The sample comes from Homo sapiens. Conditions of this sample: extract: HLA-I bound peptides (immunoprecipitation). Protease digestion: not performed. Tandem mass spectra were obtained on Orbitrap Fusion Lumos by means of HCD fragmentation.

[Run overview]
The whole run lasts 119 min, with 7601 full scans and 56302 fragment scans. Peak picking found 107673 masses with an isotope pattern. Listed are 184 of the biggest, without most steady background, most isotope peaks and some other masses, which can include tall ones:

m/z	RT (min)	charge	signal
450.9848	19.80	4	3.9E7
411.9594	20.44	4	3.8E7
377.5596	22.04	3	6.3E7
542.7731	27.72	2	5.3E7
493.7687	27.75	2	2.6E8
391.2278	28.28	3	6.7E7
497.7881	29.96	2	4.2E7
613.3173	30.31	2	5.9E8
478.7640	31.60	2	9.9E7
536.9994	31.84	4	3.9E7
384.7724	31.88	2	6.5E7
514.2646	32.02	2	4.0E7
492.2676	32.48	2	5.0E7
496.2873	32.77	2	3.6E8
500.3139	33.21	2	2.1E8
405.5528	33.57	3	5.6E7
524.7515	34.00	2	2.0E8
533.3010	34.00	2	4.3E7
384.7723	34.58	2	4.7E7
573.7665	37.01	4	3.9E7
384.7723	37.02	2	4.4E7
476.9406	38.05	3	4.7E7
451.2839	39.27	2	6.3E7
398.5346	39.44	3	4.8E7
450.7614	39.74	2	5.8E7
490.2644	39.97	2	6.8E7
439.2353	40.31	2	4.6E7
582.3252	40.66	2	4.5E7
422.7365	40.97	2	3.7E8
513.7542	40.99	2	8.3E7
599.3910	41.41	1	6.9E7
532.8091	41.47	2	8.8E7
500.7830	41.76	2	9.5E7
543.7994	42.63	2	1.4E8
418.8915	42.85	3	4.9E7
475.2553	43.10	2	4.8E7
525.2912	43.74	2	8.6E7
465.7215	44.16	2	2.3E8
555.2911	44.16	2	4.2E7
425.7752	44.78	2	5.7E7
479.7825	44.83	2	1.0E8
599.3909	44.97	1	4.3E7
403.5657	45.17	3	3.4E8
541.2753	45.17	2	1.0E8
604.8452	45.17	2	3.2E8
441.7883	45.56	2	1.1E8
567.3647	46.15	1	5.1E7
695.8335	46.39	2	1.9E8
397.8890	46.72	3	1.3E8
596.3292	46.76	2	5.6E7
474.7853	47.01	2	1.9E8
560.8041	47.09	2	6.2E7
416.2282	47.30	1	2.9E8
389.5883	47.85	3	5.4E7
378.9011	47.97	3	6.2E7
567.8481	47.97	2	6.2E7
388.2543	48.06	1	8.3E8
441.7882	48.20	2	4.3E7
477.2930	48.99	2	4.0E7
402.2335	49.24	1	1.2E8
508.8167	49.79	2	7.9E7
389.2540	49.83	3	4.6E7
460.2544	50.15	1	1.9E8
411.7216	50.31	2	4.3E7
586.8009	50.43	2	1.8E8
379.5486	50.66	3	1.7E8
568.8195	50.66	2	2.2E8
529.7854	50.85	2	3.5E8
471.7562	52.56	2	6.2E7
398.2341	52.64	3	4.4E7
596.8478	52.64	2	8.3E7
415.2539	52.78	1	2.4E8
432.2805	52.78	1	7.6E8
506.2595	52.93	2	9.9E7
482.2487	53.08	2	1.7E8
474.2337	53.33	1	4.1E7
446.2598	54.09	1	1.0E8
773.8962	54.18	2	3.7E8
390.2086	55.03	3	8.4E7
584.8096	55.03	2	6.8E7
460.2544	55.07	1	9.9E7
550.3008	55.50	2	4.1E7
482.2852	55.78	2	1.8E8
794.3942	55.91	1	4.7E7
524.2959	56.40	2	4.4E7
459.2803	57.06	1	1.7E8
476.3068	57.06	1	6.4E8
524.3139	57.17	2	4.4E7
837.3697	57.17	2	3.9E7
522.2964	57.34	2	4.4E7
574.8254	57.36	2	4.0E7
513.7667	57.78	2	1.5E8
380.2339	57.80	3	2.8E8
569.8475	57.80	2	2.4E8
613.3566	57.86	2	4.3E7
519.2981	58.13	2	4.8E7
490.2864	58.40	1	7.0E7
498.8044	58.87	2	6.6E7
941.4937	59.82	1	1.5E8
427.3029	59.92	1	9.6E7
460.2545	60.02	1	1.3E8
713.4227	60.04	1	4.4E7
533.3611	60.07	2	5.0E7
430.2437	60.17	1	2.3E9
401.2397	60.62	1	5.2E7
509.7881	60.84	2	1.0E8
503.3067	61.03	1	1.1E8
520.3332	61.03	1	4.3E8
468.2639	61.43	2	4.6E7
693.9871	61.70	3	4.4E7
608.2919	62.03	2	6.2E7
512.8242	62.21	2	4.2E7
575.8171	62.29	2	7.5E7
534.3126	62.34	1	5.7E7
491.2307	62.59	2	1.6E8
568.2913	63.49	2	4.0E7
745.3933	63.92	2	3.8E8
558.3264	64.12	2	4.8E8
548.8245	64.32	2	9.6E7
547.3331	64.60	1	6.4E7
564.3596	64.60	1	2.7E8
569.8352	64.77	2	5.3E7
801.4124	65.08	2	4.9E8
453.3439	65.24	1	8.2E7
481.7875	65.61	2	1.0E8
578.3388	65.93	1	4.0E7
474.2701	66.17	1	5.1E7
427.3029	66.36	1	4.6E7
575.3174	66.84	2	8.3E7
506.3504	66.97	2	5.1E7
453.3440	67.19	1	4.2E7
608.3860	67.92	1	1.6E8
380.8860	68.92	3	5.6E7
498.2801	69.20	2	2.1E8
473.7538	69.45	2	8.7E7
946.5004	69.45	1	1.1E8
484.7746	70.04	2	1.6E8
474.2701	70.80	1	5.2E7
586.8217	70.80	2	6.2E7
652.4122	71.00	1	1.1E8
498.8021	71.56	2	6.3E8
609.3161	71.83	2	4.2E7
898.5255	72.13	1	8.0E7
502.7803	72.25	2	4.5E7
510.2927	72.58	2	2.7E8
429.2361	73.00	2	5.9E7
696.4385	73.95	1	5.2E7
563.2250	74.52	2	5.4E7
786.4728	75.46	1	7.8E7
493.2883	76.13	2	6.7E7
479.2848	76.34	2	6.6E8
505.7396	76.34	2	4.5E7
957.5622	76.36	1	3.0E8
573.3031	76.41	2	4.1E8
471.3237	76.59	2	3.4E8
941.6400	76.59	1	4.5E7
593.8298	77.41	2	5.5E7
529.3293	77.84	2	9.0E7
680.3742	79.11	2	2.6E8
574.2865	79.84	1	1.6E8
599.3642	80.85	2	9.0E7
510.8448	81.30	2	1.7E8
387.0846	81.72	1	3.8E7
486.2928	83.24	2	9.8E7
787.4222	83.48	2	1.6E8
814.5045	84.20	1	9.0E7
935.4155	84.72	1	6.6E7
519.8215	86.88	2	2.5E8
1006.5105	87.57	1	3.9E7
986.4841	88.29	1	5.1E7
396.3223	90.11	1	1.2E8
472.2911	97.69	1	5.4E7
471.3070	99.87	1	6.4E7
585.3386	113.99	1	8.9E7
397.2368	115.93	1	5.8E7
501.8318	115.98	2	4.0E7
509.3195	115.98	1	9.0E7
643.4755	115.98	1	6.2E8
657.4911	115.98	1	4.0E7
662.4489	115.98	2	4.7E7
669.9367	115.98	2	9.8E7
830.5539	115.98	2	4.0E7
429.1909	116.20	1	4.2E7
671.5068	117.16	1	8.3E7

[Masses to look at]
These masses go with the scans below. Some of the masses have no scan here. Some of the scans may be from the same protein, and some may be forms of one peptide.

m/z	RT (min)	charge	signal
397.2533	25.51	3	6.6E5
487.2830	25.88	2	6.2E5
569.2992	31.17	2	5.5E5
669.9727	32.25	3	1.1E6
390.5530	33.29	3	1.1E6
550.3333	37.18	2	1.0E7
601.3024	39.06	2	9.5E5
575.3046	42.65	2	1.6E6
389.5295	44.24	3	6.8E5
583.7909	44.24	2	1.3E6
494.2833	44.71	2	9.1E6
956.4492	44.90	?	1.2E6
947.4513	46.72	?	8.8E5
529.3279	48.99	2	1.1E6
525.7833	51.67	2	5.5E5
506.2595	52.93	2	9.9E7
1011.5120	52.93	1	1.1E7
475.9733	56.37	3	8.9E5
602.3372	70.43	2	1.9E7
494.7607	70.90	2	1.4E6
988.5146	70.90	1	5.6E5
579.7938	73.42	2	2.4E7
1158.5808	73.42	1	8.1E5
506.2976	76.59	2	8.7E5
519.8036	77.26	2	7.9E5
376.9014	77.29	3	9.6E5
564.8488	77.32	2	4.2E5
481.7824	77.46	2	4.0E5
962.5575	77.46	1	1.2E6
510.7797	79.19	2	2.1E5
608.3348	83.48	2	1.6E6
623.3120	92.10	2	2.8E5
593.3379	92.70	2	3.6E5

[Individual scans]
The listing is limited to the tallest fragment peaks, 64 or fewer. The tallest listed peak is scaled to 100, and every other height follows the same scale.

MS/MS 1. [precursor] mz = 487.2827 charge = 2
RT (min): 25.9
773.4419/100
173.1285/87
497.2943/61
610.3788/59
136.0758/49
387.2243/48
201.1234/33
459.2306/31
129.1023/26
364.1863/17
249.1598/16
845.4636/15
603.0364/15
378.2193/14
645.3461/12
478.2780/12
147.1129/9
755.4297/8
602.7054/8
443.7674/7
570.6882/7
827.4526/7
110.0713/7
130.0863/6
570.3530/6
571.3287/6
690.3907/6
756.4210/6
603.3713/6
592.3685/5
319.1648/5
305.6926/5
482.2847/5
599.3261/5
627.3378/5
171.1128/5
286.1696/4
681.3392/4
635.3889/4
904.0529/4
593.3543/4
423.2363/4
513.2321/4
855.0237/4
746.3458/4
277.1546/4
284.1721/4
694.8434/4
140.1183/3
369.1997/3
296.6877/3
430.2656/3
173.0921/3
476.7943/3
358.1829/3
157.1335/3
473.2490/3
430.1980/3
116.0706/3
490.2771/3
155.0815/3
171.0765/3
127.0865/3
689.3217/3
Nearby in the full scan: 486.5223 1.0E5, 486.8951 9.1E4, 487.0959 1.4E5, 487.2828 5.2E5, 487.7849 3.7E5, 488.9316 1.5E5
Proposed peptide: SLYIGRHK
ID confidence: confident, 99%
Labelled peaks: y1 (147.1129); y2 (284.1721); y4 (497.2943); y5 (610.3788); y5++ (305.6926); y6 (773.4419); y6++ (387.2243); y7++ (443.7674); b2 (201.1234); b3 (364.1863); b6 (690.3907); b7 (827.4526); y1-H2O (129.1023); y1-NH3 (130.0863); y5-NH3 (593.3543); y6-NH3 (756.4210); a2 (173.1285); parent-H2O++ (478.2780); int IG (171.1128); int LY-CO (249.1598); int LY (277.1546); int YIGR (490.2771); imm. H (110.0713); imm. Y (136.0758)

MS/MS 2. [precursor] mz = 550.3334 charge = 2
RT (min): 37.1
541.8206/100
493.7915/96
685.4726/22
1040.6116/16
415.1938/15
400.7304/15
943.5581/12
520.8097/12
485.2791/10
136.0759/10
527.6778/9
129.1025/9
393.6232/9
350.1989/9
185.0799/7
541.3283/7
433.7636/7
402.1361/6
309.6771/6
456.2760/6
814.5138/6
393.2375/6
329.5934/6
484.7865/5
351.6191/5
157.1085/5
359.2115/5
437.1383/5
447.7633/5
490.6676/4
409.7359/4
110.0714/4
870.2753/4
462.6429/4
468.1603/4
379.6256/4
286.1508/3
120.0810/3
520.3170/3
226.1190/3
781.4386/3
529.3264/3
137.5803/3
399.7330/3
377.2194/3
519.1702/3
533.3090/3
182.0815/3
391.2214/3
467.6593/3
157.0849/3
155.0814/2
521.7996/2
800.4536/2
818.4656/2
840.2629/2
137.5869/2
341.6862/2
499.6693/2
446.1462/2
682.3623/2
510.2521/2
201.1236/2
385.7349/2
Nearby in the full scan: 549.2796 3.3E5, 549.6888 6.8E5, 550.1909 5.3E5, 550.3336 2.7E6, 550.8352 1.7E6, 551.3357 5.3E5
Proposed peptide: REEKRVLGL
ID confidence: confident, 99%
Labelled peaks: y6 (685.4726); y7 (814.5138); y8 (943.5581); b2 (286.1508); b3 (415.1938); b5++ (350.1989); b6++ (399.7330); b7++ (456.2760); b8++ (484.7865); b5-NH3 (682.3623); b5-NH3++ (341.6862); b6-NH3 (781.4386); b6-NH3++ (391.2214); b7-NH3++ (447.7633); parent-H2O++ (541.3283); parent-NH3++ (541.8206)

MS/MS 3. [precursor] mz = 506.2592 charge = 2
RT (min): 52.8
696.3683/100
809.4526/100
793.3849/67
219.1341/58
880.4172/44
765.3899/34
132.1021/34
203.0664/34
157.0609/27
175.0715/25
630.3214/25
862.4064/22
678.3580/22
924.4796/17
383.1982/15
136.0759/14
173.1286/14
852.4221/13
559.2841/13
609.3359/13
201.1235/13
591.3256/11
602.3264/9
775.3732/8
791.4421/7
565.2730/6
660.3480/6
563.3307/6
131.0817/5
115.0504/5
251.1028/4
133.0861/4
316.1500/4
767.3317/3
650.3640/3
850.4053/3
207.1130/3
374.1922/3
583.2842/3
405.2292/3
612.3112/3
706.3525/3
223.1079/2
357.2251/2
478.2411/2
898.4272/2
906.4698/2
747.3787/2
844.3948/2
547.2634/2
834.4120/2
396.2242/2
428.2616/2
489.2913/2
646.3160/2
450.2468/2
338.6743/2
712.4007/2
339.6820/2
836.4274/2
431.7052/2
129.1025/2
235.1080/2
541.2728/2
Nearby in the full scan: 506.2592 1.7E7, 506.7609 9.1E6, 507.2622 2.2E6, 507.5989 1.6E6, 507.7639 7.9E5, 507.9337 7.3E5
Proposed peptide: SDLSRAYSL
ID confidence: confident, 99%
Labelled peaks: y1 (132.1021); y2 (219.1341); y5 (609.3359); y6 (696.3683); y7 (809.4526); y7++ (405.2292); y8 (924.4796); b2 (203.0664); b3 (316.1500); b5 (559.2841); b6 (630.3214); b7 (793.3849); b8 (880.4172); y2-H2O (201.1235); y5-H2O (591.3256); y6-H2O (678.3580); y6-H2O++ (339.6820); y7-H2O (791.4421); y7-H2O++ (396.2242); y8-H2O (906.4698); b5-H2O (541.2728); b6-H2O (612.3112); b7-H2O (775.3732); b8-H2O (862.4064); b8-H2O++ (431.7052); a2 (175.0715); a6 (602.3264); a7 (765.3899); a8 (852.4221); int AY-CO (207.1130); int YS-CO (223.1079); int AY (235.1080); int YS (251.1028); int LSR (357.2251); int LSRA (428.2616); int SRAY (478.2411); imm. Y (136.0759)

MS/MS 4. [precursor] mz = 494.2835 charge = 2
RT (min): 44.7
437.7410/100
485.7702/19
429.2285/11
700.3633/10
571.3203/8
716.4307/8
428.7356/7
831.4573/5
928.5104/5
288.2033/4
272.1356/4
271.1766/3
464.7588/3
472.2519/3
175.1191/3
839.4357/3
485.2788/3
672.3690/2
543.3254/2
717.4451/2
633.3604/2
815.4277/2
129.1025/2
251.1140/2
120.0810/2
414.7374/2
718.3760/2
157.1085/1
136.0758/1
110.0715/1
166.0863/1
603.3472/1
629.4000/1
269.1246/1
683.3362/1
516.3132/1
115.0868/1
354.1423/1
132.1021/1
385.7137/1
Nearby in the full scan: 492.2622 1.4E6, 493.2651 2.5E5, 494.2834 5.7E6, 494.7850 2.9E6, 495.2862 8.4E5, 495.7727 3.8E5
Proposed peptide: RDSLVERL
ID confidence: confident, 99%
Labelled peaks: y1 (132.1021); y2 (288.2033); y4 (516.3132); y5 (629.4000); y6 (716.4307); y7 (831.4573); b2 (272.1356); b4 (472.2519); b5 (571.3203); b6 (700.3633); b7++ (428.7356); y2-NH3 (271.1766); b6-NH3 (683.3362); b7-NH3 (839.4357); a5 (543.3254); a6 (672.3690); parent-H2O++ (485.2788); parent-NH3++ (485.7702)

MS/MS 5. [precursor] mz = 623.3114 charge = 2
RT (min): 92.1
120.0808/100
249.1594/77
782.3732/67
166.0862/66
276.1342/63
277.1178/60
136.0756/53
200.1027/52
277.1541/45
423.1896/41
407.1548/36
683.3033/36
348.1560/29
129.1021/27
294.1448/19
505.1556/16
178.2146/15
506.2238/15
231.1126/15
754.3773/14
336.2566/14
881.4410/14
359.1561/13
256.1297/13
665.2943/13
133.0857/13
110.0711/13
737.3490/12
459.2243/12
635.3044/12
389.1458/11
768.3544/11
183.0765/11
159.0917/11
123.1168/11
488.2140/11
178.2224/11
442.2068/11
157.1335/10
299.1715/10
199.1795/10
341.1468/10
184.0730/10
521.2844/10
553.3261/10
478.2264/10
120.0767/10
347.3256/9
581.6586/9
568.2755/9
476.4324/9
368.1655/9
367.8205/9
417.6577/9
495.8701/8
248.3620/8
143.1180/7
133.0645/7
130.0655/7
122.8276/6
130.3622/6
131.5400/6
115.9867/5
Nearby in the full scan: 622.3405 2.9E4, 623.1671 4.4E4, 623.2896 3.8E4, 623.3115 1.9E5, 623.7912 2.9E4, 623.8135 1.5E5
Proposed peptide: YLFGSDVVAQF
ID confidence: confident, 99%
Labelled peaks: y1 (166.0862); y2 (294.1448); b2 (277.1541); b5 (568.2755); b6 (683.3033); b7 (782.3732); b8 (881.4410); y2-H2O (276.1342); y2-NH3 (277.1178); y3-NH3 (348.1560); b6-H2O (665.2943); a2 (249.1594); a7 (754.3773); int AQ (200.1027); int VAQ (299.1715); int GSDV (359.1561); int FGSD (407.1548); imm. F (120.0808); imm. Y (136.0756)

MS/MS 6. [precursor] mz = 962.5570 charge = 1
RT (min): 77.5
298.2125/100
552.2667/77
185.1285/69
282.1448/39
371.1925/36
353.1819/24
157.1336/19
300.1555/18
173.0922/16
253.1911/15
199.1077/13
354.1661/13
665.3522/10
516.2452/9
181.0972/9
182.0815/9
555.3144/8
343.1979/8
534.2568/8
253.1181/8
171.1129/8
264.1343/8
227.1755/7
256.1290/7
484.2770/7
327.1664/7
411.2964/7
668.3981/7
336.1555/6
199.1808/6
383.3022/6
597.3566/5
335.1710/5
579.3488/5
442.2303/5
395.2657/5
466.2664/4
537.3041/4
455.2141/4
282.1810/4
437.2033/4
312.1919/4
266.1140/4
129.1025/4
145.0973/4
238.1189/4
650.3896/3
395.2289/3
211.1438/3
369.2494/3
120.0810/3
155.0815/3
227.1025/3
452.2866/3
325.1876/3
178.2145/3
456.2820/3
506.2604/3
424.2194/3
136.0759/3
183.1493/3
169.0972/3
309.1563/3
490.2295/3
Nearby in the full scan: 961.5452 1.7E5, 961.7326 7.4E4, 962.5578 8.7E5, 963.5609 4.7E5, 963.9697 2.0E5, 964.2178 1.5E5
Proposed peptide: AILLPTTAY
ID confidence: confident, 99%
Labelled peaks: y1 (182.0815); y2 (253.1181); y3 (354.1661); y4 (455.2141); y5 (552.2667); y6 (665.3522); b2 (185.1285); b3 (298.2125); b4 (411.2964); y3-H2O (336.1555); y4-H2O (437.2033); y5-H2O (534.2568); a2 (157.1336); a4 (383.3022); int TA-CO (145.0973); int TA-H2O (155.0815); int PT-CO (171.1129); int TA (173.0922); int PT-H2O (181.0972); int LP-CO (183.1493); int PT (199.1077); int IL-CO (199.1808); int LP (211.1438); int IL (227.1755); int PTT-H2O (282.1448); int PTT (300.1555); int LPT (312.1919); int PTTA (371.1925); imm. Y (136.0759)

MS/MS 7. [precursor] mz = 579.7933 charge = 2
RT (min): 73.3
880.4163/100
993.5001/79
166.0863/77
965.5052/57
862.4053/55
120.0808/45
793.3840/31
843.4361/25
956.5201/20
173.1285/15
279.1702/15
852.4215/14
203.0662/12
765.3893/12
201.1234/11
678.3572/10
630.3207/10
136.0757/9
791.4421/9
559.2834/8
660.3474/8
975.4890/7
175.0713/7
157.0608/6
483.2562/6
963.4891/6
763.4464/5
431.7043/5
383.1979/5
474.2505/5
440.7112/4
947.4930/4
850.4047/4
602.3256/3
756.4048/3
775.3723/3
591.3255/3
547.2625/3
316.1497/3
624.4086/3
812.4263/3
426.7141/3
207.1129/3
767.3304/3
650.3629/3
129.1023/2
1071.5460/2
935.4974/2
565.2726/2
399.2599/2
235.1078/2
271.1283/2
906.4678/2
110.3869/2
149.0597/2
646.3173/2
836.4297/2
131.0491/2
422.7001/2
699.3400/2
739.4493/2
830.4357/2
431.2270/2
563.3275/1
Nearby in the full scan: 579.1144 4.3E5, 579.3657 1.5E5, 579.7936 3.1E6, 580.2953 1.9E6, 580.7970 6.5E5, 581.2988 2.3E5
Compared with scan 3, the neutral mass is about 147.07 Da heavier. Shared peaks include scan 3's b2, b3, b5, b6, b7 and b8. Moved by the same mass: scan 3's y1 to 279.1702 (y2 here), y5 to 756.4048 (y6 here), y6 to 843.4361 (y7 here), y7 to 956.5201 (y8 here), y8 to 1071.5460 (y9 here).
Proposed peptide: SDLSRAYSLF
ID confidence: confident, 99%
Labelled peaks: y1 (166.0863); y2 (279.1702); y6 (756.4048); y7 (843.4361); y8 (956.5201); y9 (1071.5460); b2 (203.0662); b3 (316.1497); b5 (559.2834); b6 (630.3207); b7 (793.3840); b8 (880.4163); b8++ (440.7112); b9 (993.5001); b7-H2O (775.3723); b8-H2O (862.4053); b8-H2O++ (431.7043); b9-H2O (975.4890); a2 (175.0713); a6 (602.3256); a7 (765.3893); a8 (852.4215); a9 (965.5052); int LS-CO (173.1285); int LS (201.1234); int AY-CO (207.1129); int AY (235.1078); imm. F (120.0808); imm. Y (136.0757)

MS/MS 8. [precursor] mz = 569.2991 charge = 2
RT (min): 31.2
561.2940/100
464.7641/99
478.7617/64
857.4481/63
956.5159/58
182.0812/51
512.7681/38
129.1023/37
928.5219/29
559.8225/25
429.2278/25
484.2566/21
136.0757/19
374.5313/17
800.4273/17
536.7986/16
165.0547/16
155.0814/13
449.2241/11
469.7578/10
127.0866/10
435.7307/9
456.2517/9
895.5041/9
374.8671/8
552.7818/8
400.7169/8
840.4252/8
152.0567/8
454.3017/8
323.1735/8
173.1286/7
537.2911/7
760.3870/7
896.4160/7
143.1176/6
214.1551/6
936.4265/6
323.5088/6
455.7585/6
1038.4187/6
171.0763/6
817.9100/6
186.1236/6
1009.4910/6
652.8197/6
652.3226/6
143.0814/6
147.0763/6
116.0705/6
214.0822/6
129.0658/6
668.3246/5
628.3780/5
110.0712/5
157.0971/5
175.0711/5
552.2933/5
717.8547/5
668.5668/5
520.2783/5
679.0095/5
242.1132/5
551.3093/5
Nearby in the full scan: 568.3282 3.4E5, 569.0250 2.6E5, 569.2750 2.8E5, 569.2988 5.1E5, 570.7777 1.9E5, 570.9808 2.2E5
Proposed peptide: KLRTEGDGVY
ID confidence: confident, 99%
Labelled peaks: y1 (182.0812); y8 (896.4160); y9 (1009.4910); b5 (628.3780); b7 (800.4273); b7++ (400.7169); b8 (857.4481); b8++ (429.2278); b9 (956.5159); b9++ (478.7617); b8-NH3 (840.4252); b9-H2O++ (469.7578); a9 (928.5219); imm. Y (136.0757)

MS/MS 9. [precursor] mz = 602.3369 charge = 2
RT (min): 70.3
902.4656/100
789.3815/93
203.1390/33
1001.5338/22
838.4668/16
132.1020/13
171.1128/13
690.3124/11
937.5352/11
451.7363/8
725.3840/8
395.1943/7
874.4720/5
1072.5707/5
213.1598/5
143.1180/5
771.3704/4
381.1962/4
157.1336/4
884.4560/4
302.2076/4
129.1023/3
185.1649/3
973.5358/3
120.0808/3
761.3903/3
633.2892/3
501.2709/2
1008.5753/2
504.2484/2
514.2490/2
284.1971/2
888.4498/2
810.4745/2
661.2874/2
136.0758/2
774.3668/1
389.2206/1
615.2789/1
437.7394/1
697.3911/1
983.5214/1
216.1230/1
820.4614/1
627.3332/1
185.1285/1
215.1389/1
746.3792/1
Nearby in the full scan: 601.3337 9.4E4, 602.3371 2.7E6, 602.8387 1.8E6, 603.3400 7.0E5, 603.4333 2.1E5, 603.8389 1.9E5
Proposed peptide: KM[+15.9949]LDEGVIVAL
ID confidence: confident, 99%
Labelled peaks: y1 (132.1020); y2 (203.1390); y3 (302.2076); b3 (389.2206); b4 (504.2484); b5 (633.2892); b6 (690.3124); b7 (789.3815); b7++ (395.1943); b8 (902.4656); b8++ (451.7363); b9 (1001.5338); b9++ (501.2709); b10 (1072.5707); y2-H2O (185.1285); y3-H2O (284.1971); b5-H2O (615.2789); b7-CH4SO (725.3840); b7-H2O (771.3704); b8-CH4SO (838.4668); b8-H2O (884.4560); b9-CH4SO (937.5352); b9-H2O (983.5214); b10-CH4SO (1008.5753); a7 (761.3903); a8 (874.4720); a9 (973.5358); int VA-CO (143.1180); int VA (171.1128); int VI-CO (185.1649); int VI (213.1598)

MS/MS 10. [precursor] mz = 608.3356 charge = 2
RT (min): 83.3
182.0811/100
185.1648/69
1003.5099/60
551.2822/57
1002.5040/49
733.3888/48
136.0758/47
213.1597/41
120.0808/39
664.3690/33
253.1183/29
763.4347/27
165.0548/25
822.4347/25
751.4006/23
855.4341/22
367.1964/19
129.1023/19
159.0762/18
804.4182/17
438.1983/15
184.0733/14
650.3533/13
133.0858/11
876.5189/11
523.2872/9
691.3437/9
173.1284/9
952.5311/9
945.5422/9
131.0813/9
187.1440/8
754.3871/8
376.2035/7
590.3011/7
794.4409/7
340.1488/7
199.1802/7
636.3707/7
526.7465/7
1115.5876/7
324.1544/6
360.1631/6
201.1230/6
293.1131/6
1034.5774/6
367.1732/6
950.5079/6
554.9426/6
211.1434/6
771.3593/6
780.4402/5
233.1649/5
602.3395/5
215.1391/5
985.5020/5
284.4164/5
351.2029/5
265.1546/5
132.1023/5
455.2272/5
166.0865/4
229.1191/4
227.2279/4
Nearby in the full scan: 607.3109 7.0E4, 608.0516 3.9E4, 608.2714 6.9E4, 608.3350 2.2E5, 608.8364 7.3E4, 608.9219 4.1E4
Proposed peptide: VLPPENILSAY
ID confidence: confident, 99%
Labelled peaks: y1 (182.0811); y2 (253.1183); y3 (340.1488); y9 (1003.5099); b2 (213.1597); b6 (650.3533); b7 (763.4347); b8 (876.5189); y9-H2O (985.5020); b9-H2O (945.5422); a2 (185.1648); int PPE (324.1544); int PPEN (438.1983); int PPENI (551.2822); int PPENIL (664.3690); imm. Y (136.0758)
Looks chimeric with: VLFTGREFFV (2+), giving y2 (265.1546); y6 (754.3871); y7 (855.4341); b8 (950.5079); y8 (1002.5040); y9 (1115.5876)

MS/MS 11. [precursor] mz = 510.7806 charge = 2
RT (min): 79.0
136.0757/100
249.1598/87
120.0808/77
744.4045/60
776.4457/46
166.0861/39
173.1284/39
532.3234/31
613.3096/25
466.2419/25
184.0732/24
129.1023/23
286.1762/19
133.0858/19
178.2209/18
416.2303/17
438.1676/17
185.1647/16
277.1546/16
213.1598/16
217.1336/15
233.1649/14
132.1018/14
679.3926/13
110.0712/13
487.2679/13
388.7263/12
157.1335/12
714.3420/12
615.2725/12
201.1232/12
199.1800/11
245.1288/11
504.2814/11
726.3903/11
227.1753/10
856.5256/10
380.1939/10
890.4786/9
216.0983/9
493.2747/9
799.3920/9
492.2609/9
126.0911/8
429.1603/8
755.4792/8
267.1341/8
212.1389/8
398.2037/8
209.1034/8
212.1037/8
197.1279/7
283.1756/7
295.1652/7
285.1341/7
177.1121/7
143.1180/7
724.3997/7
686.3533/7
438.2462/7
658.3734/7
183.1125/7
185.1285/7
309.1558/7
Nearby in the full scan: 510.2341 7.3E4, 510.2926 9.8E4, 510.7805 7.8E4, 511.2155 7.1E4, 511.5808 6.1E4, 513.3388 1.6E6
Proposed peptide: YLSGIAHFL
ID confidence: probable, 95%
Labelled peaks: y1 (132.1018); y3 (416.2303); y4 (487.2679); y7 (744.4045); b2 (277.1546); y7-H2O (726.3903); a2 (249.1598); imm. H (110.0712); imm. F (120.0808); imm. Y (136.0757)

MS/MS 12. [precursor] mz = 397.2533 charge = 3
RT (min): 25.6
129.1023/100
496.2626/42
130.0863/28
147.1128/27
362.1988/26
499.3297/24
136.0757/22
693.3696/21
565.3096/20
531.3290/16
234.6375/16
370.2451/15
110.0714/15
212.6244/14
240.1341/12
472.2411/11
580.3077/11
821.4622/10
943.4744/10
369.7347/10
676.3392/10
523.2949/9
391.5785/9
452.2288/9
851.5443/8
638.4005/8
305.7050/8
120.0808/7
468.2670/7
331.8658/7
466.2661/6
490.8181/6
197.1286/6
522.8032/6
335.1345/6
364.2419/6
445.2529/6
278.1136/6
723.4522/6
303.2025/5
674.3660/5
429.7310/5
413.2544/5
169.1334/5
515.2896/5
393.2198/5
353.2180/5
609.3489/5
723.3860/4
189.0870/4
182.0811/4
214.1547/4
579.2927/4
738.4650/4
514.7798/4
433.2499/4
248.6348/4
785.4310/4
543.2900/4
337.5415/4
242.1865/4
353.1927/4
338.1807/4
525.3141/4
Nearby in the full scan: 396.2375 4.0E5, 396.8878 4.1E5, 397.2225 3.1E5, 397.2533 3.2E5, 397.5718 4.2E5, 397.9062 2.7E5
Proposed peptide: KLRSGLM[+15.9949]IKK
ID confidence: probable, 90%
Labelled peaks: y1 (147.1128); y6++ (353.2180); y9++ (531.3290); b2 (242.1865); y1-H2O (129.1023); y1-NH3 (130.0863); y8-NH3++ (466.2661); y9-CH4SO++ (499.3297); b5-NH3 (525.3141); b6-NH3 (638.4005); b7-CH4SO (738.4650); b7-NH3 (785.4310); b7-NH3++ (393.2198); b8-CH4SO (851.5443); parent-NH3+++ (391.5785)
Looks chimeric with: TRTHINYGVK (3+), giving y3 (303.2025); b4 (496.2626); y5 (580.3077); b5 (609.3489); b6 (723.3860); b8 (943.4744)

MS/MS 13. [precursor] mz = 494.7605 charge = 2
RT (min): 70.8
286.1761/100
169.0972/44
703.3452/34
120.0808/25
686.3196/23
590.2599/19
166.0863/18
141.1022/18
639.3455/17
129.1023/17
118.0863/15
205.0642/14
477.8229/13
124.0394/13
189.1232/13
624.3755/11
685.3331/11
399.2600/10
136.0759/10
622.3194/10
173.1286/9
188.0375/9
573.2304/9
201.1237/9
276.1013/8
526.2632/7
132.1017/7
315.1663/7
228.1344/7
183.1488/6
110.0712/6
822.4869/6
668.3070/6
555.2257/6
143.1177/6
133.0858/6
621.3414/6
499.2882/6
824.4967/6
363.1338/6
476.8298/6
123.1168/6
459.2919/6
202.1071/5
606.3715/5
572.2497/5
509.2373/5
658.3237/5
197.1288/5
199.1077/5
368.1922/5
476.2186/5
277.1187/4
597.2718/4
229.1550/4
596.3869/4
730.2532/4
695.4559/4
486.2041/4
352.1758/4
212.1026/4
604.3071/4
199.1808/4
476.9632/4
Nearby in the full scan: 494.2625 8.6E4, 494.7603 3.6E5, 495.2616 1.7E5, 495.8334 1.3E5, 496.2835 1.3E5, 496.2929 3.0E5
Proposed peptide: GM[+15.9949]ASLNLPAV
ID confidence: confident, 99%
Labelled peaks: y1 (118.0863); y2 (189.1232); y3 (286.1761); y4 (399.2600); b2 (205.0642); b3 (276.1013); b4 (363.1338); b5 (476.2186); b6 (590.2599); b7 (703.3452); b3-CH4SO (212.1026); b6-CH4SO (526.2632); b6-H2O (572.2497); b6-NH3 (573.2304); b7-CH4SO (639.3455); b7-H2O (685.3331); b7-NH3 (686.3196); int SLN (315.1663)

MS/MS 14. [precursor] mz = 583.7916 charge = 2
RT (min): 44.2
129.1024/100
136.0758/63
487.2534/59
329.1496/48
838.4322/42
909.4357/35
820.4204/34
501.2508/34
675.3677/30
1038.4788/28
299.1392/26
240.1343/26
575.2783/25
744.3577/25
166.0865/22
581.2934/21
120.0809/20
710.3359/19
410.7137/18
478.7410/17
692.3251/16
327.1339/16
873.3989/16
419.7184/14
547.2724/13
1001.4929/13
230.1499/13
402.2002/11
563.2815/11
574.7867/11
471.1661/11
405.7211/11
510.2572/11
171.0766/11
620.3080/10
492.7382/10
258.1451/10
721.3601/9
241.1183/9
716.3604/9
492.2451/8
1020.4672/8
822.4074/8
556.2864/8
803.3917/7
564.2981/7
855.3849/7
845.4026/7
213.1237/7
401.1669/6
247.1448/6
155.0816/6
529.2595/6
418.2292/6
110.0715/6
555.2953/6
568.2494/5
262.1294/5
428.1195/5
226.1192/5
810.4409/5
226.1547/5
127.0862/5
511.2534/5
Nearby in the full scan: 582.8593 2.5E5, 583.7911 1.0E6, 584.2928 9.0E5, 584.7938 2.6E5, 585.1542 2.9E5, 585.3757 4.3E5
Proposed peptide: KESTTKYYF
ID confidence: confident, 99%
Labelled peaks: y1 (166.0865); y2 (329.1496); y4 (620.3080); y5 (721.3601); y6 (822.4074); y7 (909.4357); y8 (1038.4788); b2 (258.1451); b5 (547.2724); b6 (675.3677); b7 (838.4322); b7++ (419.7184); b8 (1001.4929); b8++ (501.2508); y8-H2O (1020.4672); b2-H2O (240.1343); b2-NH3 (241.1183); b5-H2O (529.2595); b7-H2O (820.4204); b7-H2O++ (410.7137); b8-H2O++ (492.2451); b8-NH3++ (492.7382); a2 (230.1499); a7 (810.4409); parent-H2O++ (574.7867); parent-NH3++ (575.2783); int YY-CO (299.1392); int YY (327.1339); int STTK (418.2292); imm. F (120.0809); imm. Y (136.0758)

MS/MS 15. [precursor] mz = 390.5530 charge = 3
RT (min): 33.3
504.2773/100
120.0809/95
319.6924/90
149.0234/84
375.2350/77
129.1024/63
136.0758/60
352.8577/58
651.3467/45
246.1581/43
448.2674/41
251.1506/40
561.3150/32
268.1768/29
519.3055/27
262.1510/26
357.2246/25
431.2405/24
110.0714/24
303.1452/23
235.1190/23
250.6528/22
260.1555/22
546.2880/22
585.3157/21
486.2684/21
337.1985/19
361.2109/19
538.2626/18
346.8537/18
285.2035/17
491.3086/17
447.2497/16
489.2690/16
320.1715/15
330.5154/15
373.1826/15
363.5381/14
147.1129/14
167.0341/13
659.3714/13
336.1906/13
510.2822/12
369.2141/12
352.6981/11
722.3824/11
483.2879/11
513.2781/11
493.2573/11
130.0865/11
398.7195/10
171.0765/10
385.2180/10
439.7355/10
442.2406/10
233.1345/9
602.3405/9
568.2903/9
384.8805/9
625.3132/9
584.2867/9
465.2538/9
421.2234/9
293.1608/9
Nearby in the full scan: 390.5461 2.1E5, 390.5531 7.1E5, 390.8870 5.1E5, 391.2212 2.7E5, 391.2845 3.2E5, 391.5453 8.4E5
Proposed peptide: YRKAFESRL
ID confidence: confident, 99%
Labelled peaks: y3 (375.2350); y4 (504.2773); y5 (651.3467); y6 (722.3824); b2 (320.1715); b3 (448.2674); b4 (519.3055); b4++ (260.1555); y3-H2O (357.2246); y4-H2O (486.2684); b2-NH3 (303.1452); b3-NH3 (431.2405); b4-H2O++ (251.1506); a4 (491.3086); parent-NH3+++ (384.8805); int ESR (373.1826); imm. F (120.0809); imm. Y (136.0758); parent-NH3+++ iso1 (385.2180)

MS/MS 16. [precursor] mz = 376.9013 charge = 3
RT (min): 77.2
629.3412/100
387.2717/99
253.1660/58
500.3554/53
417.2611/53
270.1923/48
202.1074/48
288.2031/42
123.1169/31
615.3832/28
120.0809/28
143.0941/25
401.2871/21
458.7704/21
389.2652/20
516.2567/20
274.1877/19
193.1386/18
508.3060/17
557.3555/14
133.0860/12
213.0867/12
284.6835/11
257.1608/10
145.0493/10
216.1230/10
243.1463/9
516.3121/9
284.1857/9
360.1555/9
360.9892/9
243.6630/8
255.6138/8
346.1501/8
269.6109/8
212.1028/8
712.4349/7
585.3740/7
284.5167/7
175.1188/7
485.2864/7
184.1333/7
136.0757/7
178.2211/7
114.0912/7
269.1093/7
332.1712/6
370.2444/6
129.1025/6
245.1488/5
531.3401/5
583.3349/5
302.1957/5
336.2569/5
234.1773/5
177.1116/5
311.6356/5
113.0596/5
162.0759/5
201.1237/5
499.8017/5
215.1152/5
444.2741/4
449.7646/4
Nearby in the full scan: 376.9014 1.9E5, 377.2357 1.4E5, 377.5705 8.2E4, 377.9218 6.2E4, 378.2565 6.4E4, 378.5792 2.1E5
Proposed peptide: IRFPDILRV
ID confidence: confident, 99%
Labelled peaks: y2 (274.1877); y3 (387.2717); y4 (500.3554); y5 (615.3832); y6 (712.4349); y8++ (508.3060); b2 (270.1923); b3 (417.2611); b5 (629.3412); y2-NH3 (257.1608); y3-NH3 (370.2444); b2-NH3 (253.1660); a3 (389.2652); int PD (213.0867); int FPD (360.1555); int RFPD (516.2567); imm. F (120.0809)

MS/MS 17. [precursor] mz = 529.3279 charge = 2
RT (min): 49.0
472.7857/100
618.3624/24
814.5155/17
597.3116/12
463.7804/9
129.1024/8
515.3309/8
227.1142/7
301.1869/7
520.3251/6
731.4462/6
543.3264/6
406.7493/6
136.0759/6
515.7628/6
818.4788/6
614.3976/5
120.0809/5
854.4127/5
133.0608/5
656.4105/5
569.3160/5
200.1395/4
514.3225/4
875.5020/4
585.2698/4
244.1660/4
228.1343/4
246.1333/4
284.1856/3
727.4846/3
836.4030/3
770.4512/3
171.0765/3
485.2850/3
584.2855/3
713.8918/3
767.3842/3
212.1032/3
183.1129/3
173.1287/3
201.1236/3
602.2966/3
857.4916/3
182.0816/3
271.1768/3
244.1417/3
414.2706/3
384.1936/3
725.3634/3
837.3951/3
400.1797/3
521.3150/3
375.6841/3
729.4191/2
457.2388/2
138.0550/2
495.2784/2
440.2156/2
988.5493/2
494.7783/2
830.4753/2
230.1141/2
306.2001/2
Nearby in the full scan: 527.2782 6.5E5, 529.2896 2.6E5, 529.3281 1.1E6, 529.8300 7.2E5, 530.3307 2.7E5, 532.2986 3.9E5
Proposed peptide: SRSLVLNRL
ID confidence: confident, 99%
Labelled peaks: y4 (515.3309); y5 (614.3976); y6 (727.4846); y7 (814.5155); b2 (244.1417); b5 (543.3264); b6 (656.4105); b7 (770.4512); b8++ (463.7804); y2-NH3 (271.1768); b2-NH3 (227.1142); parent-H2O++ (520.3251)

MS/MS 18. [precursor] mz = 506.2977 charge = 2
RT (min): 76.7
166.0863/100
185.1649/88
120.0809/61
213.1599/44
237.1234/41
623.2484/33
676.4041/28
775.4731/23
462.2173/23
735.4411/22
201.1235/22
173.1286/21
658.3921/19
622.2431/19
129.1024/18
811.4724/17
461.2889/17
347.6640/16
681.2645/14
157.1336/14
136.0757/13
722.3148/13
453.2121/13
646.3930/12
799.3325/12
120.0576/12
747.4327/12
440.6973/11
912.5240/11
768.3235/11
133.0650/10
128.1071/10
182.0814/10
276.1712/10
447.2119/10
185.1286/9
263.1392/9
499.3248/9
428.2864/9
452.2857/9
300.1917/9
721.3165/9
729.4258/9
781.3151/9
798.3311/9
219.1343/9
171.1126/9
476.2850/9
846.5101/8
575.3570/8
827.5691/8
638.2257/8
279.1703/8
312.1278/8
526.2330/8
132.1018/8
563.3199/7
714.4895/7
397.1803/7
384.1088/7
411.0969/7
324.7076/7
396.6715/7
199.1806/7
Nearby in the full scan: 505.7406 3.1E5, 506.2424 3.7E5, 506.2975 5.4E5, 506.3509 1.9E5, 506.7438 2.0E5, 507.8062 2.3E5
Proposed peptide: VTFKSIVAF
ID confidence: confident, 99%
Labelled peaks: y1 (166.0863); y2 (237.1234); y7 (811.4724); y8 (912.5240); b2 (201.1235); b4 (476.2850); b5 (563.3199); b6 (676.4041); b7 (775.4731); b8 (846.5101); y6-H2O (646.3930); b6-H2O (658.3921); a2 (173.1286); int SIV (300.1917); int KSIV (428.2864); imm. F (120.0809)

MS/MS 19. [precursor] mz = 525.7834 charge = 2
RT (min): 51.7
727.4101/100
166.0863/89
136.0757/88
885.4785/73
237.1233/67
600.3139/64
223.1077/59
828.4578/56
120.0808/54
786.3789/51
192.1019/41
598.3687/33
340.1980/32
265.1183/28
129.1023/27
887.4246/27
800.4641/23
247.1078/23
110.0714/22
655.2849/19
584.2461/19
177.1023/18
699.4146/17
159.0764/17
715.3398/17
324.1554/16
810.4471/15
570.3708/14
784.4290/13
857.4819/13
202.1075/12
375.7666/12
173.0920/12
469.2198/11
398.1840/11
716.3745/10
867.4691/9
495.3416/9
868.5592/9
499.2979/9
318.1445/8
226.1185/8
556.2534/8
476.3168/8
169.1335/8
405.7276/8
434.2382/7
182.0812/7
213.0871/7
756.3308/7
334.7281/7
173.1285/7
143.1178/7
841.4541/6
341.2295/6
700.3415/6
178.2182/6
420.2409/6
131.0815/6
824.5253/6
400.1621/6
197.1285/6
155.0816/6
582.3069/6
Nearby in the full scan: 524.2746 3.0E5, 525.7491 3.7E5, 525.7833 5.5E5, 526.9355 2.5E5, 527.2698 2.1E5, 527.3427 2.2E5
Proposed peptide: ALRASVETGF
ID confidence: confident, 99%
Labelled peaks: y1 (166.0863); y2 (223.1077); y3 (324.1554); b3 (341.2295); b5 (499.2979); b6 (598.3687); b7 (727.4101); b8 (828.4578); b9 (885.4785); b8-H2O (810.4471); b8-H2O++ (405.7276); b9-H2O (867.4691); b9-H2O++ (434.2382); a6 (570.3708); a7 (699.4146); a8 (800.4641); a9 (857.4819); imm. F (120.0808)
Looks chimeric with: YTADPYHAL (2+), giving b2 (265.1183); y3 (340.1980); y5 (600.3139); y6 (715.3398); y7 (786.3789); y8 (887.4246)

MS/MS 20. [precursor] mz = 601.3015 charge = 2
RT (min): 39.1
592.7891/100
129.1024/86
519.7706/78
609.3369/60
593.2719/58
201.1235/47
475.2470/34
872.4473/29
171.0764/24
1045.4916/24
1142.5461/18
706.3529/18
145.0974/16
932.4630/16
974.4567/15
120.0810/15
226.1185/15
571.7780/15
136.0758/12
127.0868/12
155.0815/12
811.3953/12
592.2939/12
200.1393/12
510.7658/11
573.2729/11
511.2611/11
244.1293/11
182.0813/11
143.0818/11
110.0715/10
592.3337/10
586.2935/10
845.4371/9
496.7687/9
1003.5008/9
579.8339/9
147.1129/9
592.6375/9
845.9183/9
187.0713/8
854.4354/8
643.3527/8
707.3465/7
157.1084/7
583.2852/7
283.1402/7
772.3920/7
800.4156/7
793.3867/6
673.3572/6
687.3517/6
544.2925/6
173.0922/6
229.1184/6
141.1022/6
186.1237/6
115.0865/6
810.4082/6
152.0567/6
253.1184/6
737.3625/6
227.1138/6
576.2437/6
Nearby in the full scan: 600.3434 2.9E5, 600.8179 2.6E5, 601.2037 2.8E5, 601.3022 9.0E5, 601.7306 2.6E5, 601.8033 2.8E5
Proposed peptide: RAYSDLSRAY
ID confidence: confident, 99%
Labelled peaks: y1 (182.0813); y2 (253.1184); y5 (609.3369); y7 (811.3953); y8 (974.4567); y9 (1045.4916); b5 (593.2719); b6 (706.3529); b7 (793.3867); b8++ (475.2470); b9++ (510.7658); b5-NH3 (576.2437); b8-NH3 (932.4630); b9-NH3 (1003.5008); parent-H2O++ (592.2939); parent-NH3++ (592.7891); imm. Y (136.0758)

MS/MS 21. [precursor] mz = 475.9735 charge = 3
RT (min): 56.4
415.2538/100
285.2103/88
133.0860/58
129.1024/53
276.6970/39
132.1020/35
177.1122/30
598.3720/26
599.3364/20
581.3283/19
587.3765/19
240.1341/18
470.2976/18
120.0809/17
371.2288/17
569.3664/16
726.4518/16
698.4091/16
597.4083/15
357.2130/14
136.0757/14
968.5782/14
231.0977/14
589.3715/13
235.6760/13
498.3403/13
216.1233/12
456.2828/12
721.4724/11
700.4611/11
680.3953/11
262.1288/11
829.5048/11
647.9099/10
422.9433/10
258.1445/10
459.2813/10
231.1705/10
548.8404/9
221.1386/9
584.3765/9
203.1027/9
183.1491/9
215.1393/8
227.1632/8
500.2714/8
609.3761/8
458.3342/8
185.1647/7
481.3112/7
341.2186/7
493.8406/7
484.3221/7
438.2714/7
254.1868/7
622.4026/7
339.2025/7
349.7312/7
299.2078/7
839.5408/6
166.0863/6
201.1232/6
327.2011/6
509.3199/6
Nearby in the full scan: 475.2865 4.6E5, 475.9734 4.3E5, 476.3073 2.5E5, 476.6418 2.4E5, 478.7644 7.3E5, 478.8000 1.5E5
Proposed peptide: KKQLVEIEKVVL
ID confidence: confident, 99%
Labelled peaks: y1 (132.1020); y2 (231.1705); y4 (458.3342); y5 (587.3765); y6 (700.4611); y7 (829.5048); y7++ (415.2538); b2++ (129.1024); b4 (498.3403); b5 (597.4083); b5++ (299.2078); b6 (726.4518); b7 (839.5408); b8 (968.5782); b9++ (548.8404); b10++ (598.3720); b11++ (647.9099); y5-H2O (569.3664); b4-NH3 (481.3112); b10-H2O++ (589.3715); parent-NH3+++ (470.2976); int EK-H2O (240.1341); int EK (258.1445); int EKV-H2O (339.2025); int QLV (341.2186); int EKV (357.2130); int IEK (371.2288); int EKVV (456.2828); int EIEK (500.2714)

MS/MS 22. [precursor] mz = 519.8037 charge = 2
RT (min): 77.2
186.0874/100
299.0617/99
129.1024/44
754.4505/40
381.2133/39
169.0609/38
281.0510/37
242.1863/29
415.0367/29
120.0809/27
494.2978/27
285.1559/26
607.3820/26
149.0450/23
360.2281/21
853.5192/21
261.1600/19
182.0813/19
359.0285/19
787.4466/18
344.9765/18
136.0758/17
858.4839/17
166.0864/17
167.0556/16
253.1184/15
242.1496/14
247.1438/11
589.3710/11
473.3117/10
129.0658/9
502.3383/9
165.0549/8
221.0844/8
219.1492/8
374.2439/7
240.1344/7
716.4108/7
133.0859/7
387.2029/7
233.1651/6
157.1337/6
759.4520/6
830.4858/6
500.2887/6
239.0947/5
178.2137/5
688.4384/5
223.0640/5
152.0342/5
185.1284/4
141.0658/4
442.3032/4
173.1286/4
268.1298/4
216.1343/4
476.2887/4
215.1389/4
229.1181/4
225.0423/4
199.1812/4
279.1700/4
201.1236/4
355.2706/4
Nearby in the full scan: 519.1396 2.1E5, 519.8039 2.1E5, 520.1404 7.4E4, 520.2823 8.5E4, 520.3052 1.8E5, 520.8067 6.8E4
Proposed peptide: GQVFLLKSF
ID confidence: confident, 99%
Labelled peaks: y1 (166.0864); y2 (253.1184); y3 (381.2133); y4 (494.2978); y5 (607.3820); y6 (754.4505); y7 (853.5192); b2 (186.0874); b3 (285.1559); y4-H2O (476.2887); y5-H2O (589.3710); b2-NH3 (169.0609); b3-NH3 (268.1298); int LLK (355.2706); int VFL (360.2281); int FLL (374.2439); int LLKS (442.3032); int VFLL (473.3117); int FLLK (502.3383); imm. F (120.0809)

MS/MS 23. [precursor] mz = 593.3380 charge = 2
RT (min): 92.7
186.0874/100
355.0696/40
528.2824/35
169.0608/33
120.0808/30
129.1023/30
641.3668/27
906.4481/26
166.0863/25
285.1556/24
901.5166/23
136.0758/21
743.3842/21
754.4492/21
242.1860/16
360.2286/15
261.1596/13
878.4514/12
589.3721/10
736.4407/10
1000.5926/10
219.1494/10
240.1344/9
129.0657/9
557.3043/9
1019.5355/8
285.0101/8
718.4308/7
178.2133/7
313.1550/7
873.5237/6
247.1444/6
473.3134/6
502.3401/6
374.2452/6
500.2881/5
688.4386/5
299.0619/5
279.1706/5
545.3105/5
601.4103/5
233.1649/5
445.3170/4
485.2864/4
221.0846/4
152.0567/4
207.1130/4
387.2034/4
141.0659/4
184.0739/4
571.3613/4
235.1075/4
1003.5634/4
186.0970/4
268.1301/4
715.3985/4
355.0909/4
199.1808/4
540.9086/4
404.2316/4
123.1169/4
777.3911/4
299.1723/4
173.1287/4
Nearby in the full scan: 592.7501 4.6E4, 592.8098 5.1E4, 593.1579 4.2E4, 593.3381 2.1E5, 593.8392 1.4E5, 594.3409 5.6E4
Against scan 22, this peptide measures about 147.07 Da heavier. Recurring here: that scan's b2, b3 and y1. Shifted by that mass: that scan's y3 to 528.2824 (y4 here), y4 to 641.3668 (y5 here), y5 to 754.4492 (y6 here), y6 to 901.5166 (y7 here), y7 to 1000.5926 (y8 here).
Proposed peptide: GQVFLLKSFF
ID confidence: confident, 99%
Labelled peaks: y1 (166.0863); y2 (313.1550); y4 (528.2824); y5 (641.3668); y6 (754.4492); y7 (901.5166); y8 (1000.5926); b2 (186.0874); b3 (285.1556); b5 (545.3105); b8 (873.5237); y6-H2O (736.4407); b2-NH3 (169.0608); b3-NH3 (268.1301); b9-NH3 (1003.5634); int SF-CO (207.1130); int VF-CO (219.1494); int FL-CO (233.1649); int SF (235.1075); int LK (242.1860); int VF (247.1444); int FL (261.1596); int VFL (360.2286); int FLL (374.2452); int VFLL (473.3134); int FLLK (502.3401); imm. F (120.0808)

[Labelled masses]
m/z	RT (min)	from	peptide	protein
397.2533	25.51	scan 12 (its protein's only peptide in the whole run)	KLRSGLM[+15.9949]IKK	IL33 (rests on one peptide)
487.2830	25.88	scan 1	SLYIGRHK	APCS
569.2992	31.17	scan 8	KLRTEGDGVY	HP
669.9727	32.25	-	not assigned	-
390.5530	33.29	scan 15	YRKAFESRL	AIFM2
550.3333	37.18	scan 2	REEKRVLGL	SNRPN (or a close relative)
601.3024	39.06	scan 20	RAYSDLSRAY	APCS
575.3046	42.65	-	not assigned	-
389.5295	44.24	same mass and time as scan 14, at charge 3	KESTTKYYF	URGCP
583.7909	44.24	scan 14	KESTTKYYF	URGCP
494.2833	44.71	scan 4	RDSLVERL	ODF2
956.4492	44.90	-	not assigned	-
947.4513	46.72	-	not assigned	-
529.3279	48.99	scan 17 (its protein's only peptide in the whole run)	SRSLVLNRL	ZC3H3 (rests on one peptide)
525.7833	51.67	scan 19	ALRASVETGF	AIFM2
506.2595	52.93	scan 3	SDLSRAYSL	APCS
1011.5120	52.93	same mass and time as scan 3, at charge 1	SDLSRAYSL	APCS
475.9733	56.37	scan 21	KKQLVEIEKVVL	HP (or a close relative)
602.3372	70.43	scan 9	KM[+15.9949]LDEGVIVAL	AMDHD1
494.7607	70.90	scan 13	GM[+15.9949]ASLNLPAV	CTNNA1
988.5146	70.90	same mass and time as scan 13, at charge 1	GM[+15.9949]ASLNLPAV	CTNNA1
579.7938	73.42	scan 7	SDLSRAYSLF	APCS
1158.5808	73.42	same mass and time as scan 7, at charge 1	SDLSRAYSLF	APCS
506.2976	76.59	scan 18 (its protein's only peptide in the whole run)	VTFKSIVAF	PDIA5 (rests on one peptide)
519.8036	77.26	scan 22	GQVFLLKSF	TMED7
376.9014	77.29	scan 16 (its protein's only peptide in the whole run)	IRFPDILRV	RNF139 (rests on one peptide)
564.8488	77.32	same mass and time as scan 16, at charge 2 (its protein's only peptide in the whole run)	IRFPDILRV	RNF139 (rests on one peptide)
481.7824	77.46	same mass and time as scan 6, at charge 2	AILLPTTAY	AMDHD1
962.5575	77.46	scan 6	AILLPTTAY	AMDHD1
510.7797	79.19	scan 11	YLSGIAHFL	PMPCA
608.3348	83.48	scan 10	VLPPENILSAY	APCS
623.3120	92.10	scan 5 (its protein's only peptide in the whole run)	YLFGSDVVAQF	PPP4C (rests on one peptide)
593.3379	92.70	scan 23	GQVFLLKSFF	TMED7

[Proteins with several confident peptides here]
- Scans 1, 3, 7, 10 and 20: 5 peptides of Serum amyloid P-component (APCS, P02743). These scans cover residues 57-69, 91-98 and 182-192 of its 223 residues.
- Scans 6 and 9: 2 peptides of Probable imidazolonepropionase (AMDHD1, Q96NU7). These scans cover residues 302-310 and 321-331 of its 426 residues.
- Scans 8 and 21: 2 peptides of Haptoglobin (HP, P00738). These scans cover residues 57-66 and 227-238 of its 406 residues. 1 of the peptides could also come from a close relative.
- Scans 15 and 19: 2 peptides of Ferroptosis suppressor protein 1 (AIFM2, Q9BRQ8). These scans cover residues 52-61 and 252-260 of its 373 residues.
- Scans 22 and 23: 2 peptides of Transmembrane emp24 domain-containing protein 7 (TMED7, Q9Y3B3). These scans cover residues 203-212 of its 224 residues.